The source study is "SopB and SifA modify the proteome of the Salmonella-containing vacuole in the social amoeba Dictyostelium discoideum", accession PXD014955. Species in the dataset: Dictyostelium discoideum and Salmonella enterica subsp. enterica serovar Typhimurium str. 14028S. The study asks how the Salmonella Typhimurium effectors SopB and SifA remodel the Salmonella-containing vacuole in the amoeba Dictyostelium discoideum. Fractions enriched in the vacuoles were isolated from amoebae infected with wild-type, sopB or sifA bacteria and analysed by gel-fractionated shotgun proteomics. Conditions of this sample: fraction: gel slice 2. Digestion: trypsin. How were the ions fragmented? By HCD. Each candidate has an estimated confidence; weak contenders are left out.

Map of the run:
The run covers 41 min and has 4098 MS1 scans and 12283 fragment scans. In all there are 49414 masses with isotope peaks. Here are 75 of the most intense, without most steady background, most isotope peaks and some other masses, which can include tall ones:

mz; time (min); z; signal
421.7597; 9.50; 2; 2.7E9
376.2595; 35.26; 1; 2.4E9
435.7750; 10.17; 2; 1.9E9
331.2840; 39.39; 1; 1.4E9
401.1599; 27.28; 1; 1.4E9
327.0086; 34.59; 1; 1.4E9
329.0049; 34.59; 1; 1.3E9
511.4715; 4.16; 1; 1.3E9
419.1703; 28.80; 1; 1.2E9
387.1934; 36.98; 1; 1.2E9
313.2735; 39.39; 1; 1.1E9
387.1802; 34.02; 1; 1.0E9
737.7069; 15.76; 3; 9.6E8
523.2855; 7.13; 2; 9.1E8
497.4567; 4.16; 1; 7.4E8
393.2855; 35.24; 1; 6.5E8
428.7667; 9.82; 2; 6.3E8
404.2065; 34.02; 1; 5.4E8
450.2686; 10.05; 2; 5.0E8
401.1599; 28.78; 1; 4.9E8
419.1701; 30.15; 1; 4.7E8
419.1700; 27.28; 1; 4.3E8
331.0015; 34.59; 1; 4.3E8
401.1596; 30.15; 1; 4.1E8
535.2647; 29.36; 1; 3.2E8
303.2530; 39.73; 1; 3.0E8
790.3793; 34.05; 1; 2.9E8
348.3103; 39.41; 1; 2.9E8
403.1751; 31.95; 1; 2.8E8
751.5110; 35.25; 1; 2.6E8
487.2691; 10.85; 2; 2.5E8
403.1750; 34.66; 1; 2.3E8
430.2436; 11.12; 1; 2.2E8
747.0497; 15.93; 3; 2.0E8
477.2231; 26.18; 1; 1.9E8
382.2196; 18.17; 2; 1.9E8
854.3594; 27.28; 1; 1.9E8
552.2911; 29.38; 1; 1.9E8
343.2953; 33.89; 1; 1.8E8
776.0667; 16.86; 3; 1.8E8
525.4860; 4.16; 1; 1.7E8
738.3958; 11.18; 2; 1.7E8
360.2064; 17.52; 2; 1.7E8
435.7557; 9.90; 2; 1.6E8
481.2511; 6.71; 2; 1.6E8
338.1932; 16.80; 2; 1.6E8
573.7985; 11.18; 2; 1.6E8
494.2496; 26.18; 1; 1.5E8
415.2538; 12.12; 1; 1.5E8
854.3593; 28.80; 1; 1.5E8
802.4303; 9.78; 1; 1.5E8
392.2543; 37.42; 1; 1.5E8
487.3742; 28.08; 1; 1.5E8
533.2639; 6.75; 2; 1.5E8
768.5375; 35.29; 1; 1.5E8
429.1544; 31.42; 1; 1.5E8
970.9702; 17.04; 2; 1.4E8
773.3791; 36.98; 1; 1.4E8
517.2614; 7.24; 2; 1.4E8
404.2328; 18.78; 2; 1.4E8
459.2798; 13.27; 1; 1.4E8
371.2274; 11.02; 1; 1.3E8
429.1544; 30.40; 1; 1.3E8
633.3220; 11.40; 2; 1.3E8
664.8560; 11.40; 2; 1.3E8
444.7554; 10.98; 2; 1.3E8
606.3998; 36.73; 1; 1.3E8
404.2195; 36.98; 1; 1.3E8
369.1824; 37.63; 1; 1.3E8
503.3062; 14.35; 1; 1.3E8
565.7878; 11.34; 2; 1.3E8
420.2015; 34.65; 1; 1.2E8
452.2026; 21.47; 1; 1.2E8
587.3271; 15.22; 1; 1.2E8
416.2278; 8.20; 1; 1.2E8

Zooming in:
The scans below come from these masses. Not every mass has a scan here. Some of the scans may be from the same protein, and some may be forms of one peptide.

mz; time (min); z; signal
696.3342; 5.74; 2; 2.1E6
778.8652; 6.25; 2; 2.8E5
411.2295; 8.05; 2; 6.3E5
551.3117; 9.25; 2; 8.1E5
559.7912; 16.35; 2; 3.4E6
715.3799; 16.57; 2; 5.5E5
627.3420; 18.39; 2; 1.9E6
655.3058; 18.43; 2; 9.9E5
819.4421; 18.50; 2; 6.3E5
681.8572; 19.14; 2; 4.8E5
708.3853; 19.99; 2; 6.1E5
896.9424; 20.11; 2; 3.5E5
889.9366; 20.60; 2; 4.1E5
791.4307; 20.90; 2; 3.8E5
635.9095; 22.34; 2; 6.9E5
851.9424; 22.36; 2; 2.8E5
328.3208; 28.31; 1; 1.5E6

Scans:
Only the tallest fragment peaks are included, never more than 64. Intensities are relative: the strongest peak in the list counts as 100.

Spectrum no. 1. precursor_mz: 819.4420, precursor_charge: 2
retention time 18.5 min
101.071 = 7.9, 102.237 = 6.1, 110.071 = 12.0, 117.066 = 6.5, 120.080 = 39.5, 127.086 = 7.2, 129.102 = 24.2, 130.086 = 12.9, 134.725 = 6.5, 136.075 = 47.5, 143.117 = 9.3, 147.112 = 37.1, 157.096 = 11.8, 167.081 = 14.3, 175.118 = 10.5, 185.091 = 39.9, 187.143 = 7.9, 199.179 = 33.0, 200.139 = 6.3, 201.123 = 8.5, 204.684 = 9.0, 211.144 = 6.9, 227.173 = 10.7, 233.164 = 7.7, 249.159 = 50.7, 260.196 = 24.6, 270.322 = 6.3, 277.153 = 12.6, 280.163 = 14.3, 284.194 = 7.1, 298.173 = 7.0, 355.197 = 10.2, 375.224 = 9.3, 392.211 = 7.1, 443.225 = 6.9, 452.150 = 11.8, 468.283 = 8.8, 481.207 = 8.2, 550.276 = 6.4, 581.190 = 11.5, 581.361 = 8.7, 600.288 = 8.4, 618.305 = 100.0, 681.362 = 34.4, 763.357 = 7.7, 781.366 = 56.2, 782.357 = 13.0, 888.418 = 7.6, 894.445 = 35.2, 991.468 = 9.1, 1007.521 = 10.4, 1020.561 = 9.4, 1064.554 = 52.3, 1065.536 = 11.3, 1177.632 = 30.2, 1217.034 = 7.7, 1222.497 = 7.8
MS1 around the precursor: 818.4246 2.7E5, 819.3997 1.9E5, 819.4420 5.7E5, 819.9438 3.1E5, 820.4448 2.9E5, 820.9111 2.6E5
Proposed sequence: LYPSLGLLYPEGTSK
Probability: 99%
Source protein: V-type proton ATPase subunit d (vatD-1, P54641)
Assigned peaks: 618.305 (y6) | 781.366 (y7) | 1064.554 (y10) | 249.159 (a2) | 136.075 (imm. Y) | 185.091 (internal PS) | 147.112 (y1) | 894.445 (y8) | 681.362 (y13++) | 199.179 (internal LL-CO) | 1177.632 (y11) | 129.102 (y1-H2O) | 167.081 (internal PS-H2O) | 280.163 (internal PSL-H2O) | 130.086 (y1-NH3) | 277.153 (b2) | 157.096 (internal PS-CO) | 227.173 (internal LL) | 1007.521 (y9) | 355.197 (internal PSLG) | 1020.561 (b9) | 581.361 (internal PSLGLL) | 201.123 (internal SL) | 600.288 (y6-H2O) | 763.357 (y7-H2O) | 284.194 (internal LGL) | 392.211 (y4) | 298.173 (internal PSL) | 443.225 (b4-H2O)

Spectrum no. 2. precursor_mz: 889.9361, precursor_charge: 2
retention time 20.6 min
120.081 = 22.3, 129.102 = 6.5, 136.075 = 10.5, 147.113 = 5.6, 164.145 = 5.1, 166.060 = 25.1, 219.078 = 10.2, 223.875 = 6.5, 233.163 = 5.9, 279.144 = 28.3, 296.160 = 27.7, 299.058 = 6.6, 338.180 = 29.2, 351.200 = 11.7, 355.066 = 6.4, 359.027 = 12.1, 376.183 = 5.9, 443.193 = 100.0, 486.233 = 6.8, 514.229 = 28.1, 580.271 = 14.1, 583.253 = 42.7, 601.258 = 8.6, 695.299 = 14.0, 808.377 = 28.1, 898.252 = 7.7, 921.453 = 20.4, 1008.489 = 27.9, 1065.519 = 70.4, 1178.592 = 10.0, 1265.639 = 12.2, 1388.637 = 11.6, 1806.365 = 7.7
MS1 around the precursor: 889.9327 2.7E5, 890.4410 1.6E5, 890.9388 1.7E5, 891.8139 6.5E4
Proposed sequence: [-17.0265]-QLAM[+15.9949]ASLGSIIDC[+57.0215]SSVK
Probability: 99%
Source protein: HEAT repeat-containing protein 1 homolog (heatr1, Q54ML4)
Assigned peaks: 443.193 (b4) | 1065.519 (y10) | 583.253 (b6-H2O) | 808.377 (y7) | 514.229 (b5) | 1008.489 (y9) | 296.160 (b3) | 921.453 (y8) | 580.271 (y5) | 695.299 (y6) | 1265.639 (y12) | 219.078 (internal AM[+15.9949]) | 1178.592 (y11) | 601.258 (b6) | 486.233 (a5) | 129.102 (y1-H2O) | 147.113 (y1)

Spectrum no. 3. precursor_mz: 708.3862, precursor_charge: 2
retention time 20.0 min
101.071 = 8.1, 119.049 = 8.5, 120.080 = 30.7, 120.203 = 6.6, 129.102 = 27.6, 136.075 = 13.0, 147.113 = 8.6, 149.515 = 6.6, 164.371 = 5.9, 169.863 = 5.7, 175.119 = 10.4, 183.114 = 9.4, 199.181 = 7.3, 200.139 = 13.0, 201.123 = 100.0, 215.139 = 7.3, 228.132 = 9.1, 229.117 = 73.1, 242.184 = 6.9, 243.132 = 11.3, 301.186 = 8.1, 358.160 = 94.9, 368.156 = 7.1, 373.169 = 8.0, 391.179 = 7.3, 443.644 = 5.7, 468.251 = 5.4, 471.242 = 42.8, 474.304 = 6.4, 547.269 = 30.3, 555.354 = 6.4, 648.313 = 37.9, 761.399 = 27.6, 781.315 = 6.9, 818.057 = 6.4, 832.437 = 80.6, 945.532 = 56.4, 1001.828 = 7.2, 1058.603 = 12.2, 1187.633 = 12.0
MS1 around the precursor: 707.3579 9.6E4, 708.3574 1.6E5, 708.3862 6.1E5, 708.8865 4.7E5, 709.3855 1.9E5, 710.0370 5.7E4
Proposed sequence: DLELIALTGVEDK
Probability: 99%
Source protein: Phospholipid-transporting ATPase (atp9b, Q55E09)
Assigned peaks: 201.123 (a2) | 358.160 (b3) | 832.437 (y8) | 229.117 (b2) | 471.242 (b4) | 648.313 (y6) | 547.269 (y5) | 129.102 (y1-H2O) | 761.399 (y7) | 1058.603 (y10) | 1187.633 (y11) | 243.132 (internal LE) | 147.113 (y1) | 373.169 (y3-H2O) | 215.139 (internal LT) | 391.179 (y3)

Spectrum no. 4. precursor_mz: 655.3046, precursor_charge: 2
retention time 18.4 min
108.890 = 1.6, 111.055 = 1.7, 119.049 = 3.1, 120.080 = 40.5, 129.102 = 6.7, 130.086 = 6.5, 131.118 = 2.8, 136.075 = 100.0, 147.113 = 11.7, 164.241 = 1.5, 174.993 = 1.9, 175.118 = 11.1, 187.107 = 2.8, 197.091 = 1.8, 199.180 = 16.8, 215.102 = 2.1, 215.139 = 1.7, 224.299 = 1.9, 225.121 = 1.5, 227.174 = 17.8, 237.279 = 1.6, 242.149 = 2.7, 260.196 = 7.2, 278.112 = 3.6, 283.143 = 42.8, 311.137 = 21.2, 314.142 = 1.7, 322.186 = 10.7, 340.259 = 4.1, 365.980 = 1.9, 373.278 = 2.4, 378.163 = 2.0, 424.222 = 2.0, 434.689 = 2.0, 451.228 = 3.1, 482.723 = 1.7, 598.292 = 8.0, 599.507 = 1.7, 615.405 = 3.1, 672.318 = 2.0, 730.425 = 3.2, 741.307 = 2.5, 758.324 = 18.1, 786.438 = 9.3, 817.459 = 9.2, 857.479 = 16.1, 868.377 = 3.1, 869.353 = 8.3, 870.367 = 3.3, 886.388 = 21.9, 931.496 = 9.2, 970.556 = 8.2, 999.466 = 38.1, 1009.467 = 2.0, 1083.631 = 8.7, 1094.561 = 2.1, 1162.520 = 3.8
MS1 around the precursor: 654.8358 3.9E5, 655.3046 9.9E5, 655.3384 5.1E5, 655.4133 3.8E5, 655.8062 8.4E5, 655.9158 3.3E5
Proposed sequence: FYLQC[+57.0215]FEFR
Probability: 99%
Source protein: HEAT repeat-containing protein 1 homolog (heatr1, Q54ML4)
Assigned peaks: 136.075 (imm. Y) | 283.143 (a2) | 120.080 (imm. F) | 999.466 (y7) | 886.388 (y6) | 311.137 (b2) | 758.324 (y5) | 175.118 (y1) | 322.186 (y2) | 869.353 (y6-NH3) | 598.292 (y4) | 1162.520 (y8) | 451.228 (y3) | 868.377 (y6-H2O) | 242.149 (internal LQ) | 424.222 (b3) | 434.689 (y6-H2O++)

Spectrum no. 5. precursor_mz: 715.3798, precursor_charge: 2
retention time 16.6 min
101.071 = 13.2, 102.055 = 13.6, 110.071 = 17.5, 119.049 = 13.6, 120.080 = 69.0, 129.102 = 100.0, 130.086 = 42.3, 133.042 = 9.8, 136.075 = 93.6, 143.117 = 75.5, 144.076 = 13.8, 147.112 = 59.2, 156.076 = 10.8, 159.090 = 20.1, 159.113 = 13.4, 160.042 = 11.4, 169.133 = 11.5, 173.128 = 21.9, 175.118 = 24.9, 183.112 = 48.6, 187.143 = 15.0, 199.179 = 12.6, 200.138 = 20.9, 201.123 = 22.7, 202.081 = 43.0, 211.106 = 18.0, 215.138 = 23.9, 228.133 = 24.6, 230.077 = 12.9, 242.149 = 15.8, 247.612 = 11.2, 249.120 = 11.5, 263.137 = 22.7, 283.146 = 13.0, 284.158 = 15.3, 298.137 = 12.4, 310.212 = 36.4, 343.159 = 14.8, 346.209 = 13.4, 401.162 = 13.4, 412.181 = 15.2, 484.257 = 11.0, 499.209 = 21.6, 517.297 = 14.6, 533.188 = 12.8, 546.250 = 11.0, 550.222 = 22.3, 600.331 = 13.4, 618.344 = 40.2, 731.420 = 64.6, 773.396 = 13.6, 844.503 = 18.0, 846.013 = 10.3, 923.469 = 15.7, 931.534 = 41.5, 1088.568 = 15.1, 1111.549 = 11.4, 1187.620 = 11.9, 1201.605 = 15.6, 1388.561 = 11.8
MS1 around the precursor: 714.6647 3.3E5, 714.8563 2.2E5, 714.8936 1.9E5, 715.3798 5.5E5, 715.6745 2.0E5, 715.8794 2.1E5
Proposed sequence: [-17.0265]-QVSNSSLLTEQLK
Probability: 99%
Source protein: Midasin (mdn1, Q869L3)
Assigned peaks: 129.102 (y1-H2O) | 731.420 (y6) | 147.112 (y1) | 183.112 (a2) | 130.086 (y1-NH3) | 931.534 (y8) | 618.344 (y5) | 499.209 (b5) | 844.503 (y7) | 211.106 (b2) | 412.181 (b4) | 517.297 (y4) | 102.055 (imm. E) | 600.331 (y5-H2O) | 101.071 (imm. Q) | 298.137 (b3)

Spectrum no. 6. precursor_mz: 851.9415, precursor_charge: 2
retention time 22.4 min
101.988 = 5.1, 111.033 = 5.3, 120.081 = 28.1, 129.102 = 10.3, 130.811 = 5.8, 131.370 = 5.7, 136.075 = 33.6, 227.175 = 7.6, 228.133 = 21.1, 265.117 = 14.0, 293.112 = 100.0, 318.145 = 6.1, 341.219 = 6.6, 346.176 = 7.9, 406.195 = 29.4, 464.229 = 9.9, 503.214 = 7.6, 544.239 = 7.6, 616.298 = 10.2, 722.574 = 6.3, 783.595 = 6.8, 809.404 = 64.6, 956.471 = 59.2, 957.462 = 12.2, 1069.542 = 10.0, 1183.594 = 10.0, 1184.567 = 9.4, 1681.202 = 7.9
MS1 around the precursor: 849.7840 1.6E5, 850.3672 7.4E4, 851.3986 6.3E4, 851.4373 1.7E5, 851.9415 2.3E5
Proposed sequence: YEILNIFPFTSETK picked at isotope +1
Probability: 99%
Source protein: Phospholipid-transporting ATPase (atp9b, Q55E09)
Assigned peaks: 293.112 (b2) | 809.404 (y7) | 956.471 (y8) | 136.075 (imm. Y) | 406.195 (b3) | 120.081 (imm. F) | 228.133 (internal LN) | 265.117 (a2) | 129.102 (y1-H2O) | 616.298 (b5-NH3) | 1069.542 (y9) | 1183.594 (y10) | 464.229 (y4) | 346.176 (internal PFT) | 227.175 (internal IL) | 341.219 (internal ILN)

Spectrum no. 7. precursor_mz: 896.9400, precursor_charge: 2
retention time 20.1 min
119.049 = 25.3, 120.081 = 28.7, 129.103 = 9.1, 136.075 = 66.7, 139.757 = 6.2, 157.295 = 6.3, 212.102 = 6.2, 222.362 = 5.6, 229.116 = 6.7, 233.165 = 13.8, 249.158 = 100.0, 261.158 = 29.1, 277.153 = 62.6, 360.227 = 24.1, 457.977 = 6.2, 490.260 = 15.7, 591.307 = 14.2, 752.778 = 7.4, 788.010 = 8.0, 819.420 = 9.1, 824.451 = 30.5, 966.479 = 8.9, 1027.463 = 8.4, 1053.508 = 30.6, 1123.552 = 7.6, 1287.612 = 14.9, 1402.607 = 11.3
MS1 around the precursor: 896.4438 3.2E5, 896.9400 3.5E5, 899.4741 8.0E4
Proposed sequence: LYLDSFSFDLTSQQK picked at isotope +1
Probability: 90%
Source protein: HEAT repeat-containing protein 1 homolog (heatr1, Q54ML4)
Assigned peaks: 249.158 (a2) | 136.075 (imm. Y) | 277.153 (b2) | 1053.508 (y9) | 120.081 (imm. F) | 490.260 (y4) | 1287.612 (y11) | 591.307 (y5) | 129.103 (y1-H2O) | 819.420 (y7) | 966.479 (y8) | 229.116 (internal LD)

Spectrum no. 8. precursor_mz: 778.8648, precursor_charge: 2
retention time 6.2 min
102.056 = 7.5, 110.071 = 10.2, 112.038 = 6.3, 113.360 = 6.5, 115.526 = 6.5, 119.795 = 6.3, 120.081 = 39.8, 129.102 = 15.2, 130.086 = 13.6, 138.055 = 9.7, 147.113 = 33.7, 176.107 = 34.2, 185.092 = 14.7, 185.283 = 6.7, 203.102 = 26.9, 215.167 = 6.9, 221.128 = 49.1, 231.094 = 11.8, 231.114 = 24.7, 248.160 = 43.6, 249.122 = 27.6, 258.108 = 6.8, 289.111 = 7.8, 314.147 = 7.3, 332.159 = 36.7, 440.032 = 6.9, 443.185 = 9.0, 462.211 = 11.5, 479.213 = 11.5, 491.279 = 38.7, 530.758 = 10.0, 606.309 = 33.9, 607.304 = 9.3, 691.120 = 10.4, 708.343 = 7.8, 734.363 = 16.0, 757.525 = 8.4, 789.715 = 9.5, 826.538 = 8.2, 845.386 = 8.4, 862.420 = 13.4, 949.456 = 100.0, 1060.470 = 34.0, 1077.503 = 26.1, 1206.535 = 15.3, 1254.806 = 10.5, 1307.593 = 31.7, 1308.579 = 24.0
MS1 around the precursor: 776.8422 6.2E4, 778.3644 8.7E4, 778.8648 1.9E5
Proposed sequence: FTTEQSQQDSGVTK picked at isotope +1
Probability: 99%
Source protein: Midasin (mdn1, Q869L3)
Assigned peaks: 949.456 (y9) | 221.128 (a2) | 248.160 (y2) | 120.081 (imm. F) | 491.279 (y5) | 332.159 (b3-H2O) | 1060.470 (y10-NH3) | 606.309 (y6) | 147.113 (y1) | 1307.593 (y12) | 249.122 (b2) | 203.102 (internal TT) | 1077.503 (y10) | 231.114 (b2-H2O) | 1308.579 (b12) | 734.363 (y7) | 129.102 (y1-H2O) | 185.092 (internal TT-H2O) | 130.086 (y1-NH3) | 862.420 (y8) | 479.213 (b4) | 530.758 (y10-NH3++) | 845.386 (y8-NH3) | 102.056 (imm. E) | 258.108 (internal EQ)

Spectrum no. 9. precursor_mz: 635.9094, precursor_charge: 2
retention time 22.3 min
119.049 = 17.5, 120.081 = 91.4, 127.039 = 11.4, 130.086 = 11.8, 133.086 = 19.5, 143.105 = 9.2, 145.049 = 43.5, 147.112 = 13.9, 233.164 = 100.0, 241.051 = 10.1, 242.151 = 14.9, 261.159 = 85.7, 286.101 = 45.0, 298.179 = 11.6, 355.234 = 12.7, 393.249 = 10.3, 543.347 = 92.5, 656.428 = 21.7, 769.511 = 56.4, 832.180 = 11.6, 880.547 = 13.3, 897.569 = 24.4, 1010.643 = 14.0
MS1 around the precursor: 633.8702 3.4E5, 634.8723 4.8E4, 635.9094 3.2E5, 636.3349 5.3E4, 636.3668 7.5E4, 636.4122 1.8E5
Proposed sequence: FLIQLLPSLVK
Probability: 99%
Source protein: HEAT repeat-containing protein 1 homolog (heatr1, Q54ML4)
Assigned peaks: 233.164 (a2) | 543.347 (y5) | 120.081 (imm. F) | 261.159 (b2) | 769.511 (y7) | 897.569 (y8) | 656.428 (y6) | 1010.643 (y9) | 147.112 (y1) | 880.547 (y8-NH3) | 355.234 (internal LIQ) | 130.086 (y1-NH3)

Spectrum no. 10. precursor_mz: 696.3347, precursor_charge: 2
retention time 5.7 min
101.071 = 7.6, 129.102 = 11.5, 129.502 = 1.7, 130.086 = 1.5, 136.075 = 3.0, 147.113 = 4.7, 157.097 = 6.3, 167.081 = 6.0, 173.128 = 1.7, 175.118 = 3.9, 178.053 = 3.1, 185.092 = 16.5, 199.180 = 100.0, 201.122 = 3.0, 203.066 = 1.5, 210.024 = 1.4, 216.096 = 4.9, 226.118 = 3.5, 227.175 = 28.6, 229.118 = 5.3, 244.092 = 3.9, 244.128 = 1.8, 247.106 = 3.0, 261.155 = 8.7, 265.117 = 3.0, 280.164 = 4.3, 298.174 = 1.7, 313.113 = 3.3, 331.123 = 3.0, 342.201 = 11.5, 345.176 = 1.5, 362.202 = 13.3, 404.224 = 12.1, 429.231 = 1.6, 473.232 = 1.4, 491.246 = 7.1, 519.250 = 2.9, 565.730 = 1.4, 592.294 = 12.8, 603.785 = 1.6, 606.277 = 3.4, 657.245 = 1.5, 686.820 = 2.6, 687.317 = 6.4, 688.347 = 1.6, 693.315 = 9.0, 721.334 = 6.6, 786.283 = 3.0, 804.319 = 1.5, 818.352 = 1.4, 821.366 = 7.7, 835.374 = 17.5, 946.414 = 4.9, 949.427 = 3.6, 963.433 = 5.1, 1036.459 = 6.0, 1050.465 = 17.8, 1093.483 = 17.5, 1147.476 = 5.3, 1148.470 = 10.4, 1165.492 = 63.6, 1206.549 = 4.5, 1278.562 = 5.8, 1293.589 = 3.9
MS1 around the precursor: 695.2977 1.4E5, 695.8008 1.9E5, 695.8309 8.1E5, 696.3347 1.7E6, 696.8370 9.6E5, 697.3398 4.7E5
Proposed sequence: IIDSQNETETNK
Probability: 99%
Source protein: HEAT repeat-containing protein 1 homolog (heatr1, Q54ML4)
Assigned peaks: 199.180 (a2) | 1165.492 (y10) | 227.175 (b2) | 1050.465 (y9) | 835.374 (y7) | 362.202 (y3) | 592.294 (y5) | 129.102 (y1-H2O) | 342.201 (b3) | 1148.470 (y10-NH3) | 261.155 (y2) | 101.071 (imm. Q) | 491.246 (y4) | 721.334 (y6) | 1147.476 (y10-H2O) | 229.118 (internal ID) | 963.433 (y8) | 946.414 (y8-NH3) | 216.096 (internal SQ) | 147.113 (y1) | 244.092 (internal NE) | 313.113 (internal DSQ-H2O) | 201.122 (internal ID-CO) | 331.123 (internal DSQ) | 244.128 (y2-NH3) | 429.231 (b4) | 130.086 (y1-NH3) | 203.066 (internal DS) | 345.176 (y3-NH3) | 818.352 (y7-NH3) | 473.232 (y4-H2O)

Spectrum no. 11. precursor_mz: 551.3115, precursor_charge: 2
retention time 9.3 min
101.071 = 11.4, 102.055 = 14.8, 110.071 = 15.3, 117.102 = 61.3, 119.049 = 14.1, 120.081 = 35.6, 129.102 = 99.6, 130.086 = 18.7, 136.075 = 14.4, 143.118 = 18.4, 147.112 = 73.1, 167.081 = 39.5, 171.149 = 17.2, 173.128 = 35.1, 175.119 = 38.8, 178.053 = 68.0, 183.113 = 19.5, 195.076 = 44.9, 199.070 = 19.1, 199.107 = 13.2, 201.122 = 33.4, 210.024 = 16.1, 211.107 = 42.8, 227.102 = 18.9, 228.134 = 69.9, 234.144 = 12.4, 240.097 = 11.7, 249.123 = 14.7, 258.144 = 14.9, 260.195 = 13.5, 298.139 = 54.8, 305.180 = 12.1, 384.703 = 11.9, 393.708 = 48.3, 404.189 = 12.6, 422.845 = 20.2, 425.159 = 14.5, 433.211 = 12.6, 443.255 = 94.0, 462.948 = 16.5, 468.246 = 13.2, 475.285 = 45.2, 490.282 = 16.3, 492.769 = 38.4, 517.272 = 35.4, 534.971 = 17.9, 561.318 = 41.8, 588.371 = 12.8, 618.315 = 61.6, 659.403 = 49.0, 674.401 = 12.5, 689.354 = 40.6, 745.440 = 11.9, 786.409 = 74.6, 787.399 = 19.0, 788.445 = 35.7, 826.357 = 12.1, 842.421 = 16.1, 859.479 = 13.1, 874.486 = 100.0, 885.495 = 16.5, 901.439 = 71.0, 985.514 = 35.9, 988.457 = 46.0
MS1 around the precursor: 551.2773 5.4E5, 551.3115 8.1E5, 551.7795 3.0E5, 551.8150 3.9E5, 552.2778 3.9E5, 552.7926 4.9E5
Proposed sequence: VQEAIATIEK
Probability: 99%
Source protein: Phospholipid-transporting ATPase (atp9b, Q55E09)
Assigned peaks: 874.486 (y8) | 129.102 (y1-H2O) | 147.112 (y1) | 228.134 (b2) | 211.107 (b2-NH3) | 561.318 (y5) | 492.769 (y9-H2O++) | 985.514 (y9-NH3) | 130.086 (y1-NH3) | 490.282 (y4) | 258.144 (y2-H2O) | 102.055 (imm. E) | 674.401 (y6) | 745.440 (y7) | 101.071 (imm. Q)

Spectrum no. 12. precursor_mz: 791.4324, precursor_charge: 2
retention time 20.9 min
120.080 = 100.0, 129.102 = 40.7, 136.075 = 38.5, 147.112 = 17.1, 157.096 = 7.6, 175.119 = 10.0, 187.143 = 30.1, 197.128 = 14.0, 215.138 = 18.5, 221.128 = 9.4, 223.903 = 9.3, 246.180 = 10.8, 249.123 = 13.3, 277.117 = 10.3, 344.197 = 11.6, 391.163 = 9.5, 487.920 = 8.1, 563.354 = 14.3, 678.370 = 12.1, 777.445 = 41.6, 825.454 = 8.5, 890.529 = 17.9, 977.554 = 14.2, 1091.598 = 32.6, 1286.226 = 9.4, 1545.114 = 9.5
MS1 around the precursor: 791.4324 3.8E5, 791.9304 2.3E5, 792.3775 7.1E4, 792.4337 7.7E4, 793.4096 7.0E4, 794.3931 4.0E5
Proposed sequence: LTFENSIVDFGLVK
Probability: 99%
Source protein: Transmembrane protein (DDB_G0293066, Q54CB7)
Assigned peaks: 120.080 (imm. F) | 777.445 (y7) | 129.102 (y1-H2O) | 1091.598 (y10) | 187.143 (a2) | 215.138 (b2) | 890.529 (y8) | 147.112 (y1) | 563.354 (y5) | 977.554 (y9) | 197.128 (b2-H2O) | 249.123 (internal TF) | 678.370 (y6) | 344.197 (b3-H2O) | 246.180 (y2) | 277.117 (internal FE) | 221.128 (internal TF-CO)

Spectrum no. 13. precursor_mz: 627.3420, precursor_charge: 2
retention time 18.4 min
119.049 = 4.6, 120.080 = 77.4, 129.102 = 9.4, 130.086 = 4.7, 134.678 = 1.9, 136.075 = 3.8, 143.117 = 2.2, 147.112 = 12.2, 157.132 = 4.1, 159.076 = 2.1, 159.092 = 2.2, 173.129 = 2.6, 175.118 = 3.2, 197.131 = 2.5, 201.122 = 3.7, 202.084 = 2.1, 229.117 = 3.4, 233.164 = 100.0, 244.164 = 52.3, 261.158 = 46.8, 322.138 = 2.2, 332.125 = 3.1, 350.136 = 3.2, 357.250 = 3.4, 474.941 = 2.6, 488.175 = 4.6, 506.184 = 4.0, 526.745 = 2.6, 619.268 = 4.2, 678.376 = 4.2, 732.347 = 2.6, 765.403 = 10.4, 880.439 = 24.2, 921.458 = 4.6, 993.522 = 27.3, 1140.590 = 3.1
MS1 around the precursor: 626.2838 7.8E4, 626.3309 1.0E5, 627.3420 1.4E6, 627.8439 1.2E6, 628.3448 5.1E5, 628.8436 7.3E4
Proposed sequence: LFLDSFSSIPK
Probability: 99%
Source protein: HEAT repeat-containing protein 1 homolog (heatr1, Q54ML4)
Assigned peaks: 233.164 (a2) | 120.080 (imm. F) | 244.164 (y2) | 261.158 (b2) | 993.522 (y9) | 880.439 (y8) | 147.112 (y1) | 765.403 (y7) | 129.102 (y1-H2O) | 130.086 (y1-NH3) | 678.376 (y6) | 201.122 (internal SI) | 357.250 (y3) | 229.117 (internal LD) | 1140.590 (y10) | 173.129 (internal SI-CO) | 322.138 (internal SFS)

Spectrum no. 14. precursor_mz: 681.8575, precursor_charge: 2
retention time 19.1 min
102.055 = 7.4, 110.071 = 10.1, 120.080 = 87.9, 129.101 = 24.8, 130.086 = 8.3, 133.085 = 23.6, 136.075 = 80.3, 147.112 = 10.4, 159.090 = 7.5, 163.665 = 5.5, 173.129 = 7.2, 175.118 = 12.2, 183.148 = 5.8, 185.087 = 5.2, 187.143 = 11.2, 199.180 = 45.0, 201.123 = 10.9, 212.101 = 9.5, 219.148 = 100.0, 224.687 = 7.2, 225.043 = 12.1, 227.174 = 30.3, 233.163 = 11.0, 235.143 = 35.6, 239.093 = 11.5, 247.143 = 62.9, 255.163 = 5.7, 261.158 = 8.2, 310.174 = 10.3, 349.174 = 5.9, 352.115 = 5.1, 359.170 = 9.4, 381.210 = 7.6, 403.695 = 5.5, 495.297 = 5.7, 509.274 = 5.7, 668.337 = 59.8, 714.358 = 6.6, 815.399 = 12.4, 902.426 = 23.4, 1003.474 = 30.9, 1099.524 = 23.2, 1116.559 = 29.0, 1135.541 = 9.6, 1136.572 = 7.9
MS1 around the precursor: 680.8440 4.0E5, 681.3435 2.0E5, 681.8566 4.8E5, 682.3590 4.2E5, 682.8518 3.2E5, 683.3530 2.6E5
Proposed sequence: VFLTSFPNFYK
Probability: 99%
Source protein: Midasin (mdn1, Q869L3)
Assigned peaks: 219.148 (a2) | 120.080 (imm. F) | 136.075 (imm. Y) | 247.143 (b2) | 668.337 (y5) | 1003.474 (y8) | 1116.559 (y9) | 129.101 (y1-H2O) | 902.426 (y7) | 1099.524 (y9-NH3) | 815.399 (y6) | 233.163 (internal FL-CO) | 147.112 (y1) | 310.174 (y2) | 212.101 (internal PN) | 359.170 (internal FPN) | 130.086 (y1-NH3) | 261.158 (internal FL)

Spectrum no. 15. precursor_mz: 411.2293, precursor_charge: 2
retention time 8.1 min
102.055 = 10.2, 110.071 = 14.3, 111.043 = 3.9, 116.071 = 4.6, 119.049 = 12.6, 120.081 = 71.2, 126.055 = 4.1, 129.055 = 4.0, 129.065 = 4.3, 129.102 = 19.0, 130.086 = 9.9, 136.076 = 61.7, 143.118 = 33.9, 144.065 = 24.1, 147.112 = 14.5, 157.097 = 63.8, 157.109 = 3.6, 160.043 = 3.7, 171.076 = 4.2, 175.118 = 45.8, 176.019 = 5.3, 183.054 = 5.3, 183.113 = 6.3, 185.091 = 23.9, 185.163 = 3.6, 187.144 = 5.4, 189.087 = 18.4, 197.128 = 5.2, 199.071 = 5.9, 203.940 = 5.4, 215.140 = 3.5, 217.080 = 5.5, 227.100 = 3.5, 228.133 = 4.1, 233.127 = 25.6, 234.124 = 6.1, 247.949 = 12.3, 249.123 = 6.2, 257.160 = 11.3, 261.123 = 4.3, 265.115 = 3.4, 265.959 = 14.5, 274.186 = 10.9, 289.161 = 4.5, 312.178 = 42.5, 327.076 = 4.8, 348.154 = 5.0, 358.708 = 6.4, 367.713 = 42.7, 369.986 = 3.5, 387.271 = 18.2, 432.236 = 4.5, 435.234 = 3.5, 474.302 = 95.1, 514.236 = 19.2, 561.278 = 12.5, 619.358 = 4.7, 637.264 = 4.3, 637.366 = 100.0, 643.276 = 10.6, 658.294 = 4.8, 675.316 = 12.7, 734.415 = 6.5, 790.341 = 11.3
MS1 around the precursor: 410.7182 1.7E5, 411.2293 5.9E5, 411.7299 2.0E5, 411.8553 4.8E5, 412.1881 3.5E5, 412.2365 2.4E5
Proposed sequence: SPYSIVR
Probability: 95%
Source protein: HEAT repeat-containing protein 1 homolog (heatr1, Q54ML4)
Assigned peaks: 637.366 (y5) | 474.302 (y4) | 157.097 (a2) | 136.076 (imm. Y) | 175.118 (y1) | 367.713 (y6++) | 233.127 (internal PY-CO) | 185.091 (b2) | 387.271 (y3) | 257.160 (y2-NH3) | 274.186 (y2) | 734.415 (y6) | 358.708 (y6-H2O++) | 348.154 (b3) | 619.358 (y5-H2O) | 261.123 (internal PY) | 157.109 (y1-H2O)

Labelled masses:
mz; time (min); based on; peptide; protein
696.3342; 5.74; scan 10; IIDSQNETETNK; heatr1
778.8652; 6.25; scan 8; FTTEQSQQDSGVTK picked at isotope +1; mdn1
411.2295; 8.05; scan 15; SPYSIVR; heatr1
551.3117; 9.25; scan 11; VQEAIATIEK; atp9b
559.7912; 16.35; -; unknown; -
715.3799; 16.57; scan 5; [-17.0265]-QVSNSSLLTEQLK; mdn1
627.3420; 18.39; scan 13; LFLDSFSSIPK; heatr1
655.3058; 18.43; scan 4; FYLQC[+57.0215]FEFR; heatr1
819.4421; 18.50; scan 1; LYPSLGLLYPEGTSK; vatD-1
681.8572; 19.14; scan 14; VFLTSFPNFYK; mdn1
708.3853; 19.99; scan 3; DLELIALTGVEDK; atp9b
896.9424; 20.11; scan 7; LYLDSFSFDLTSQQK picked at isotope +1; heatr1
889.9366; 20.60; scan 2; [-17.0265]-QLAM[+15.9949]ASLGSIIDC[+57.0215]SSVK; heatr1
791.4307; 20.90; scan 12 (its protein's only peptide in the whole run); LTFENSIVDFGLVK; Transmembrane protein (Q54CB7) (rests on one peptide)
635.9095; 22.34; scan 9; FLIQLLPSLVK; heatr1
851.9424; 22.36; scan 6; YEILNIFPFTSETK picked at isotope +1; atp9b
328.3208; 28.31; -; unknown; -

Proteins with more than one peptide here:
- Scans 2, 4, 7, 9, 10, 13 and 15: 7 peptides of HEAT repeat-containing protein 1 homolog (heatr1, Q54ML4). These scans cover residues 1239-1255, 1330-1340, 1351-1361, 1505-1519, 1644-1655, 1861-1869 and 2166-2172 of its 2237 residues.
- Scans 3, 6 and 11: 3 peptides of Phospholipid-transporting ATPase (atp9b, Q55E09). These scans cover residues 686-699 and 781-803 of its 1195 residues.
- Scans 5, 8 and 14: 3 peptides of Midasin (mdn1, Q869L3). These scans cover residues 644-657, 1535-1547 and 3834-3844 of its 5900 residues.